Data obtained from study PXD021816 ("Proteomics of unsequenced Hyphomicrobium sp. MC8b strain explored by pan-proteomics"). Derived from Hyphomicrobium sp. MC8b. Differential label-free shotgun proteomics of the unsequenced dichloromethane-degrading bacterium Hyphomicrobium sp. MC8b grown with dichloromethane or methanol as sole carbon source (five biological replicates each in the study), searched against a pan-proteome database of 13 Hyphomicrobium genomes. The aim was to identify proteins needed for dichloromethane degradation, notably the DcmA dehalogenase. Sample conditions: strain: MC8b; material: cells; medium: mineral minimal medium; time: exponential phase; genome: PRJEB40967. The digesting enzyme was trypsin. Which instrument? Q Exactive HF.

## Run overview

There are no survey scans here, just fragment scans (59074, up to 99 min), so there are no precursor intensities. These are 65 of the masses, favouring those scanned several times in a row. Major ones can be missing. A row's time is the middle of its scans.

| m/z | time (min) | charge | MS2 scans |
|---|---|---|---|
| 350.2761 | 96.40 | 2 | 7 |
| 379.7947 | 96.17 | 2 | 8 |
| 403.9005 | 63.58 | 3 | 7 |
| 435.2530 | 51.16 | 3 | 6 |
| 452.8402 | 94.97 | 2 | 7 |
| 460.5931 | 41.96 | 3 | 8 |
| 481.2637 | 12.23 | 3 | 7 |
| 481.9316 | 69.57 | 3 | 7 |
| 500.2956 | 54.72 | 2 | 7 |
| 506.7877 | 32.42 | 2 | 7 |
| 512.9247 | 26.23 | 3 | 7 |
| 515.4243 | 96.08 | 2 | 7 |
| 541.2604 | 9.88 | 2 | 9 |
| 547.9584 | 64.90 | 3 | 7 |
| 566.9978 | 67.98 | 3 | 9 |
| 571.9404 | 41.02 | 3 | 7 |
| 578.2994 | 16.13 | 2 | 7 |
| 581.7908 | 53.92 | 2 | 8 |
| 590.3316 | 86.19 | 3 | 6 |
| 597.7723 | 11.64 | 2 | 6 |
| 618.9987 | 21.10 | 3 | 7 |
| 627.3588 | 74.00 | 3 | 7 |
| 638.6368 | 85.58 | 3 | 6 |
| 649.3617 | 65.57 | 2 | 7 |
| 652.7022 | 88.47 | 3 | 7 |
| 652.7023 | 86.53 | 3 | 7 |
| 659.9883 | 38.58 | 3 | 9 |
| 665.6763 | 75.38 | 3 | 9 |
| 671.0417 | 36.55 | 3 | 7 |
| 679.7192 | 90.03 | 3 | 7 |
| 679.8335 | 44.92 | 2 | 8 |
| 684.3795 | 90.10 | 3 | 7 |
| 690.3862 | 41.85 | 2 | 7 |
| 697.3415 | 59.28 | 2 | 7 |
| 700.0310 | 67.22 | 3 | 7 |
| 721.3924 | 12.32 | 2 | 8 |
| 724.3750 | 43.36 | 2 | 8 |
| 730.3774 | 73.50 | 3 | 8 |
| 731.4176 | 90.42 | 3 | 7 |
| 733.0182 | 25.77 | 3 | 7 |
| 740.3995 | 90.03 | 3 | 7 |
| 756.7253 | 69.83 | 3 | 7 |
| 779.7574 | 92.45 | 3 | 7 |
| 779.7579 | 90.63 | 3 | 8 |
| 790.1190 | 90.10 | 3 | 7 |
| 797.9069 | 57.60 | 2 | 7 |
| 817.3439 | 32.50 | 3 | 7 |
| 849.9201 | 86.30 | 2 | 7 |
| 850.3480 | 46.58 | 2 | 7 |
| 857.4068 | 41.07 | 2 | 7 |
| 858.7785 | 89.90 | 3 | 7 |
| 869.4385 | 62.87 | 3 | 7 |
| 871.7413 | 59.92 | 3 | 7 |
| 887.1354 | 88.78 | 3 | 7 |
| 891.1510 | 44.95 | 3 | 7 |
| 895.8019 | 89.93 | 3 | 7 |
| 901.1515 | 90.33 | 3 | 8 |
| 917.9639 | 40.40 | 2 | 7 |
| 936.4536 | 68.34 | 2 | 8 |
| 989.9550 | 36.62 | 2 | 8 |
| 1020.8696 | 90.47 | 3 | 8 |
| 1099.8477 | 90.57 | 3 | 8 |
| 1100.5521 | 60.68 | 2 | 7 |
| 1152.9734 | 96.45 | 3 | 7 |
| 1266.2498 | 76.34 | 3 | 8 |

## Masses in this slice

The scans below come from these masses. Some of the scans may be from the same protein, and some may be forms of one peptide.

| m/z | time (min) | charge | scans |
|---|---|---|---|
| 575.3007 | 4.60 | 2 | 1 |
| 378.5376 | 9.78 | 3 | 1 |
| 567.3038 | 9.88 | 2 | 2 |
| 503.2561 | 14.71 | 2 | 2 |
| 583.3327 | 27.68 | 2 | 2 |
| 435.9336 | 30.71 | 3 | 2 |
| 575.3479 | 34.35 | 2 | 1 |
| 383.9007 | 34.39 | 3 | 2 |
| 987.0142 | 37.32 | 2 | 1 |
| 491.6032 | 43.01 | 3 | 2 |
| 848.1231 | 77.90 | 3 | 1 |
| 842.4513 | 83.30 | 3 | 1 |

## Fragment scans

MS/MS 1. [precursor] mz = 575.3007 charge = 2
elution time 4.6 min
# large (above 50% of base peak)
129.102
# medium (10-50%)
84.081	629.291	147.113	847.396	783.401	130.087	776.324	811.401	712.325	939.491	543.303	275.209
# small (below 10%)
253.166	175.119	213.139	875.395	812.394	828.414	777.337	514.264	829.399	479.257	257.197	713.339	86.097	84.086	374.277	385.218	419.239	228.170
Candidate: LRDEDM[Oxidation]VKK
Reliability: 99%
Annotation:
129.10  y1-H2O+
84.08  immonium K-NH3
629.29  b5+
147.11  y1+
847.40  a7+
130.09  y1-NH3+
776.32  b6+
811.40  b7-CH4SO+
712.33  b6-CH4SO+
939.49  b8-CH4SO+
543.30  precursor-CH4SO++
275.21  y2+
253.17  b2-NH3+
875.40  b7+
514.26  b4+
257.20  y2-H2O+
86.10  immonium L/I
374.28  y3+
385.22  b3+

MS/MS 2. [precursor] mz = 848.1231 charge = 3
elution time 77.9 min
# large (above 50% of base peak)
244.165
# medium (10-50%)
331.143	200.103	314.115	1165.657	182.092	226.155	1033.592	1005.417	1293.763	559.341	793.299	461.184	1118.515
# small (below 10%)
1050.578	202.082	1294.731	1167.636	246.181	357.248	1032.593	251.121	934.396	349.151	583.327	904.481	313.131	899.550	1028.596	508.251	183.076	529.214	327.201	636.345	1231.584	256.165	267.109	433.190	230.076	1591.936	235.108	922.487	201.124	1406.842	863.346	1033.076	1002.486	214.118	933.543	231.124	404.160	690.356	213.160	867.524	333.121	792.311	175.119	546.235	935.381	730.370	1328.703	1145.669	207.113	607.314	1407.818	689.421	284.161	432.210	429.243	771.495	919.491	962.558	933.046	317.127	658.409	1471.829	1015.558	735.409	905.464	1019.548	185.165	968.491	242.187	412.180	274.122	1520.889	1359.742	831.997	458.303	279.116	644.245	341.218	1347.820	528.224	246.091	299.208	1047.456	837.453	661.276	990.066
Candidate: QAMFSNMAAALIKHEQIVTTLPK
Reliability: 99%
Annotation:
244.17  y2+
331.14  b3+
200.10  b2+
314.12  b3-NH3+
1165.66  y10+
182.09  b2-H2O+
226.16  y2-H2O+
1005.42  b10-H2O+
1293.76  y11+
559.34  y5+
793.30  b7-NH3+
461.18  b4-NH3+
1118.52  b11-H2O+
202.08  SN internal
357.25  y3+
251.12  MF-CO internal
934.40  b9-H2O+
349.15  FSN internal
583.33  y10++
313.13  b3-H2O+
899.55  y8+
1028.60  y9+
508.25  HEQI internal
183.08  b2-NH3+
327.20  AAAL internal
1231.58  b12-H2O+
256.17  AAL internal
267.11  HE internal
235.11  FS internal
201.12  VT internal
1406.84  y12+
863.35  b8-H2O+
1033.08  y19++
214.12  AAA internal
404.16  SNMA internal
213.16  IV internal
333.12  SNM internal
792.31  b7-H2O+
935.38  b9-NH3+
207.11  FS-CO internal
771.50  y7+
317.13  NMA internal
658.41  y6+
185.17  IV-CO internal
242.19  IK internal
274.12  MAA internal
458.30  y4+
279.12  MF internal
341.22  QIV internal
246.09  NM internal
661.28  b6-H2O+

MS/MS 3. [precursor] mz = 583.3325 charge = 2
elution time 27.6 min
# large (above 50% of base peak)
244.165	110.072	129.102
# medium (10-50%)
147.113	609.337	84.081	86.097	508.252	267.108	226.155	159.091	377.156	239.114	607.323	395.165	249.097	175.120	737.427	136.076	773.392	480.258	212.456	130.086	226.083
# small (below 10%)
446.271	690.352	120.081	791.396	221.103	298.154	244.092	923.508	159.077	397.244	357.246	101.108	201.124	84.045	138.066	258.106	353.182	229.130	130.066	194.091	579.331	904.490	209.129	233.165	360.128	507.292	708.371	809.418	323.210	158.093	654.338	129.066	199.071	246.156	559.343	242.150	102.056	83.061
Relative to scan 2, this peptide measures about 1376.70 Da lighter. Recurring here: scan 2's y2+, y3+ and y5+.
Candidate: HEQIVTTLPK
Reliability: 99%
Annotation:
244.17  y2+
110.07  immonium H
129.10  y1-H2O+
147.11  y1+
84.08  immonium K-NH3
86.10  immonium L/I
508.25  b4+
267.11  b2+
226.16  y2-H2O+
377.16  b3-H2O+
239.11  a2+
607.32  b5+
395.17  b3+
249.10  b2-H2O+
480.26  a4+
130.09  y1-NH3+
690.35  b6-H2O+
791.40  b7-H2O+
357.25  y3+
101.11  immonium K
201.12  VT internal
84.05  immonium E-H2O
258.11  EQ internal
904.49  b8-H2O+
708.37  b6+
809.42  b7+
559.34  y5+
242.15  QI internal
102.06  immonium E

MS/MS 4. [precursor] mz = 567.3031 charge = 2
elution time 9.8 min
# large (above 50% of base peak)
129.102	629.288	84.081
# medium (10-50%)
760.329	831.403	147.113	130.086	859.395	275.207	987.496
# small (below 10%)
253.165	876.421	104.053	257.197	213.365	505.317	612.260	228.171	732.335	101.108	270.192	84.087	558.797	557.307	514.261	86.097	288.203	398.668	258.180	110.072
Compared with scan 1, the neutral mass is about 16.00 Da lighter. Recurring here: scan 1's b4+, b5+, y1+ and y2+. Shifted by that mass: that scan's b6+ to 760.33, b7+ to 859.40.
Candidate: LRDEDMVKK
Reliability: 99%
Annotation:
129.10  y1-H2O+
629.29  b5+
84.08  immonium K-NH3
760.33  b6+
831.40  a7+
147.11  y1+
130.09  y1-NH3+
859.40  b7+
275.21  y2+
987.50  b8+
104.05  immonium M
257.20  y2-H2O+
505.32  y4+
612.26  b5-NH3+
228.17  VK internal
732.34  a6+
101.11  immonium K
270.19  b2+
514.26  b4+
86.10  immonium L/I
258.18  y2-NH3+

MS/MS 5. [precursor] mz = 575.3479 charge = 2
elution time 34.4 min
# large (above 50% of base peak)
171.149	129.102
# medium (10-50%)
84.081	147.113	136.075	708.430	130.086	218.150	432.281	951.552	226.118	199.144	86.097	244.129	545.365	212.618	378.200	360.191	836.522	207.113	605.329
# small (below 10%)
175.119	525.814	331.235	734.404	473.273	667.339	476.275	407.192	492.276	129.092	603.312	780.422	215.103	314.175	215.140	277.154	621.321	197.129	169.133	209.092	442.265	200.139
Candidate: VVDKYITLAK
Reliability: 99%
Annotation:
171.15  a2+
129.10  y1-H2O+
84.08  immonium K-NH3
147.11  y1+
136.08  immonium Y
708.43  y6+
130.09  y1-NH3+
218.15  y2+
432.28  y4+
951.55  y8+
199.14  b2+
86.10  immonium L/I
244.13  DK internal
545.37  y5+
378.20  YIT internal
360.19  YIT-H2O internal
836.52  y7+
605.33  b5+
525.81  y9++
331.24  y3+
476.28  y8++
407.19  DKY internal
215.10  VD internal
314.18  b3+
215.14  IT internal
277.15  YI internal
197.13  IT-H2O internal
442.27  b4+
200.14  y2-H2O+

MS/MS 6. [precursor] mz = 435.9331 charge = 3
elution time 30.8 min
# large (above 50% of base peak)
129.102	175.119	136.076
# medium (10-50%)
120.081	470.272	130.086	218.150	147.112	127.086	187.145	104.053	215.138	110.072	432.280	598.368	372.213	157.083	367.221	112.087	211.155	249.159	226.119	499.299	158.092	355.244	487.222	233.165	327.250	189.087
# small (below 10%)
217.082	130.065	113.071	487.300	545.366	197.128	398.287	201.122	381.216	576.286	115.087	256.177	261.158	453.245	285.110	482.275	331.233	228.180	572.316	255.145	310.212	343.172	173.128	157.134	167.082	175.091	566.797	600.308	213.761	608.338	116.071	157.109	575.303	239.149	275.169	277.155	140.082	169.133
Against scan 5, the neutral mass is about 156.10 Da heavier. Recurring here: that scan's y1+, y2+, y3+, y4+ and y5+. Moved by the same mass: scan 5's b2+ to 355.24 (b3+ here), b3+ to 470.27 (b4+ here), b4+ to 598.37 (b5+ here).
Candidate: RVVDKYITLAK
Reliability: 99%
Annotation:
129.10  y1-H2O+
136.08  immonium Y
120.08  b2-NH3++
470.27  b4+
130.09  y1-NH3+
218.15  y2+
147.11  y1+
432.28  y4+
598.37  b5+
372.21  b6-H2O++
112.09  immonium R-NH3
355.24  b3+
327.25  a3+
545.37  y5+
201.12  y2-NH3+
381.22  b6++
256.18  b2+
453.25  b4-NH3+
331.23  y3+
228.18  a2+
239.15  b2-NH3+

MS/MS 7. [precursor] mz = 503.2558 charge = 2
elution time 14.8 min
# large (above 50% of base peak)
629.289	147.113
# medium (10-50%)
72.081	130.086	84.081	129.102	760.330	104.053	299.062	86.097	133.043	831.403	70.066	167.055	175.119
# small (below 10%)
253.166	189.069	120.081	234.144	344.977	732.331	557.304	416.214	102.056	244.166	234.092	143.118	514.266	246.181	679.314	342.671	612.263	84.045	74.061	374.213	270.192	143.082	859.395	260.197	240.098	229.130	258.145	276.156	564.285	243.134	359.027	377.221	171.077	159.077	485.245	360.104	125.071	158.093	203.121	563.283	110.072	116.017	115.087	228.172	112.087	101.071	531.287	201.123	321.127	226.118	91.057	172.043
Compared with scan 4, this peptide measures about 128.09 Da lighter. Recurring here: scan 4's b2+, b4+, b5+, b6+, b7+ and y1+. Shifted by that mass: that scan's y4+ to 377.22 (y3+ here).
Candidate: LRDEDMVK
Reliability: 98%
Annotation:
629.29  b5+
147.11  y1+
72.08  immonium V
130.09  y1-NH3+
84.08  immonium K-NH3
129.10  y1-H2O+
760.33  b6+
104.05  immonium M
86.10  immonium L/I
831.40  a7+
253.17  b2-NH3+
732.33  a6+
102.06  immonium E
514.27  b4+
246.18  y2+
612.26  b5-NH3+
84.05  immonium E-H2O
270.19  b2+
859.40  b7+
377.22  y3+
360.10  DED internal
228.17  y2-H2O+
112.09  immonium R-NH3

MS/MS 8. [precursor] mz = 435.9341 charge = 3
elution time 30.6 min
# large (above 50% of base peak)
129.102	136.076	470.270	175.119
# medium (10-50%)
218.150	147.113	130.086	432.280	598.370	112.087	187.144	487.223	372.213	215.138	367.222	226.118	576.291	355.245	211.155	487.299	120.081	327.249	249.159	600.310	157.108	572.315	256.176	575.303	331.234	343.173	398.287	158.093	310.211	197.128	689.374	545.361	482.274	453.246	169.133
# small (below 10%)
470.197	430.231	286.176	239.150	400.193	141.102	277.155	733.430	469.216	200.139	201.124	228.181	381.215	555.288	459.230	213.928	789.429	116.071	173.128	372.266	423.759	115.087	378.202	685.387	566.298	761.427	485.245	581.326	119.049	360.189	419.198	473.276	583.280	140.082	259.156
Same precursor as scan 6 and at about the same time. Shared peaks include scan 6's b4+, b5+, b6++, y1+, y2+, y3+, y4+ and y5+.
Candidate: RVVDKYITLAK
Reliability: 99%
Annotation:
129.10  y1-H2O+
136.08  immonium Y
470.27  b4+
218.15  y2+
147.11  y1+
130.09  y1-NH3+
432.28  y4+
598.37  b5+
112.09  immonium R-NH3
187.14  IT-CO internal
372.21  b6-H2O++
215.14  IT internal
355.25  b3+
120.08  b2-NH3++
327.25  a3+
249.16  YI-CO internal
256.18  b2+
331.23  y3+
197.13  IT-H2O internal
545.36  y5+
453.25  b4-NH3+
286.18  TLA internal
239.15  b2-NH3+
277.16  YI internal
733.43  a6+
200.14  y2-H2O+
201.12  y2-NH3+
228.18  a2+
381.22  b6++
378.20  YIT internal
761.43  b6+
360.19  YIT-H2O internal
Probably co-isolated: RADGSLIRFDR, 3+, precursor 435.91. Ions: y1+ 175.12, b3+ 343.17, b4+ 400.19, b5+ 487.22, b6+ 600.31

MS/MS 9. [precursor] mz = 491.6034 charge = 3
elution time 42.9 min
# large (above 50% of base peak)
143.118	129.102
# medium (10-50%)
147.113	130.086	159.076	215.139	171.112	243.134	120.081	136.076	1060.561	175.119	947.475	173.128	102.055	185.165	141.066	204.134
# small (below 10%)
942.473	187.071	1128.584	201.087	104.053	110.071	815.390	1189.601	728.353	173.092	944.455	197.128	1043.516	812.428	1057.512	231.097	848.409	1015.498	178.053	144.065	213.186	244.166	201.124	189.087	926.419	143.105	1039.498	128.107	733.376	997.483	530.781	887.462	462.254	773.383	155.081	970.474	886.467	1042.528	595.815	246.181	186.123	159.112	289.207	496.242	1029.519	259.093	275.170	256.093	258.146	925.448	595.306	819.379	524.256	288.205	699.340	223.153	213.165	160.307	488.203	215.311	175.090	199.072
Candidate: AVIELVDRDESVK
Reliability: 99%
Annotation:
143.12  a2+
129.10  y1-H2O+
147.11  y1+
130.09  y1-NH3+
171.11  b2+
1060.56  y9+
947.48  y8+
102.06  immonium E
1189.60  y10+
848.41  y7+
733.38  y6+
530.78  y9++
462.25  y4+
246.18  y2+
595.31  y10++

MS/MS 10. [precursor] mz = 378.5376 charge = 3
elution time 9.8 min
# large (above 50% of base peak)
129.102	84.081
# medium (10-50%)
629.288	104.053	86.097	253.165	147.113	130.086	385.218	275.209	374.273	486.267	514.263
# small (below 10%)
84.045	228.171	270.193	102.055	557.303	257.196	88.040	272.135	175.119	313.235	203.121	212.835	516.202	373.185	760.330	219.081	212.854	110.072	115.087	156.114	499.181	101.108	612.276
The same neutral mass as scan 4, in a different charge state and at about the same time. Recurring here: that scan's b2+, b4+, b5+, b6+, y1+ and y2+.
Candidate: LRDEDMVKK
Reliability: 99%
Annotation:
129.10  y1-H2O+
84.08  immonium K-NH3
629.29  b5+
104.05  immonium M
86.10  immonium L/I
253.17  y4++
147.11  y1+
130.09  y1-NH3+
385.22  b3+
275.21  y2+
374.27  y3+
486.27  a4+
514.26  b4+
84.05  immonium E-H2O
228.17  VK internal
270.19  b2+
102.06  immonium E
257.20  y2-H2O+
88.04  immonium D
272.14  RD internal
516.20  RDED internal
760.33  b6+
101.11  immonium K

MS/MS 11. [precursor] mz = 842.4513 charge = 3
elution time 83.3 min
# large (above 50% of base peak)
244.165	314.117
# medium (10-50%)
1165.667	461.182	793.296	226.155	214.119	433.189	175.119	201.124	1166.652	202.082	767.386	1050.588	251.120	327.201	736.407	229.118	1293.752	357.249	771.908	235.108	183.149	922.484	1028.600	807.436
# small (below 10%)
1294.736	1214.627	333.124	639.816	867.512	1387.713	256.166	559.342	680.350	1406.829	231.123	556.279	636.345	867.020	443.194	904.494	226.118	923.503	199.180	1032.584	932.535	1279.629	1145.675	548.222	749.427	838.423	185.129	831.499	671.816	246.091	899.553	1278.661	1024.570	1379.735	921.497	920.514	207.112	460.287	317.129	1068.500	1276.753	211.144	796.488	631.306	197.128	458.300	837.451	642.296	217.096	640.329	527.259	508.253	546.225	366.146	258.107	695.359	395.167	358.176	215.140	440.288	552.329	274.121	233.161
Compared with scan 2, the neutral mass is about 17.02 Da lighter. Recurring here: that scan's y3+, y4+, y5+, y8+, y9+, y10+, y11+ and y12+.
Candidate: [Gln->pyro-Glu]-QAMFSNMAAALIKHEQIVTTLPK
Reliability: 90%
Annotation:
244.17  y2+
314.12  b3+
1165.67  y10+
461.18  b4+
793.30  b7+
226.16  y2-H2O+
214.12  AAA internal
433.19  a4+
327.20  AAAL internal
1293.75  y11+
357.25  y3+
1028.60  y9+
333.12  SNM internal
256.17  AAL internal
559.34  y5+
1406.83  y12+
867.02  y16++
932.54  y17++
548.22  b5+
831.50  y15++
899.55  y8+
1024.57  y19-NH3++
317.13  NMA internal
458.30  y4+
508.25  HEQI internal
366.15  MFS internal
395.17  HEQ internal
440.29  y4-H2O+
274.12  MAA internal

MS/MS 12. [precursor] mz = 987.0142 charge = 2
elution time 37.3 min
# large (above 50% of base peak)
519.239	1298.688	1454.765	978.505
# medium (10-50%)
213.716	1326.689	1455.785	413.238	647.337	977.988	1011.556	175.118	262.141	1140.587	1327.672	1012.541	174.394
Candidate: AVIELVDRDESVKGAEDK
Reliability: 90%
Annotation:
519.24  y5+
1298.69  a12+
1454.77  b13+
978.51  precursor-NH3++
1326.69  b12+
413.24  b4+
647.34  y6+
1011.56  b9+
262.14  y2+
1140.59  b10+

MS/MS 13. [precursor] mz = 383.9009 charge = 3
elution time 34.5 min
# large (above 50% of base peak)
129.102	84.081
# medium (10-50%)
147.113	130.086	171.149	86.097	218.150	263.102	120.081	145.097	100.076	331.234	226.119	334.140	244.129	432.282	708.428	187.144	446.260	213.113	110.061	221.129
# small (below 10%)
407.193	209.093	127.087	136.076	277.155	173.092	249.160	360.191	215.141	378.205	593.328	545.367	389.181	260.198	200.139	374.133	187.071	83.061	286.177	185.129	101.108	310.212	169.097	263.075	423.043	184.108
Same neutral mass as scan 5, in a different charge state and at about the same time. The peaks in common include that scan's y1+, y2+, y3+, y4+, y5+ and y6+.
Candidate: VVDKYITLAK
Reliability: 99%
Annotation:
129.10  y1-H2O+
84.08  immonium K-NH3
147.11  y1+
130.09  y1-NH3+
171.15  a2+
86.10  immonium L/I
218.15  y2+
331.23  y3+
432.28  y4+
708.43  y6+
407.19  DKY internal
136.08  immonium Y
360.19  YIT-H2O internal
378.21  YIT internal
545.37  y5+
200.14  y2-H2O+
286.18  a3+
101.11  immonium K

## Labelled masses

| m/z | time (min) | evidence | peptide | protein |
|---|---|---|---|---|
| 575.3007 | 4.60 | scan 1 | LRDEDM[Oxidation]VKK | rplQ |
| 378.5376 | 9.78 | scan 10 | LRDEDMVKK | rplQ |
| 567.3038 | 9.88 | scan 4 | LRDEDMVKK | rplQ |
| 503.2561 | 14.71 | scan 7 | LRDEDMVK | rplQ |
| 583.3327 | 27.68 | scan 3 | HEQIVTTLPK | rplQ |
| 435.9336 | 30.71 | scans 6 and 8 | RVVDKYITLAK | rplQ |
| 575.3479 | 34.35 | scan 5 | VVDKYITLAK | rplQ |
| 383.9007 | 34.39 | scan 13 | VVDKYITLAK | rplQ |
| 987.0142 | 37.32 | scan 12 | AVIELVDRDESVKGAEDK | a variant or close relative of rplQ |
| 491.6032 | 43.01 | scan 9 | AVIELVDRDESVK | a variant or close relative of rplQ |
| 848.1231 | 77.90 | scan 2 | QAMFSNMAAALIKHEQIVTTLPK | rplQ |
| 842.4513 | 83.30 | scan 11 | [Gln->pyro-Glu]-QAMFSNMAAALIKHEQIVTTLPK | rplQ |

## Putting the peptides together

- Scans 1, 2, 3, 4, 5, 6, 7, 8, 9, 10, 11, 12 and 13: 8 peptides of Large ribosomal subunit protein bL17 (rplQ, A0A1I7NCM3, Hyphomicrobium facile) or of its close relatives.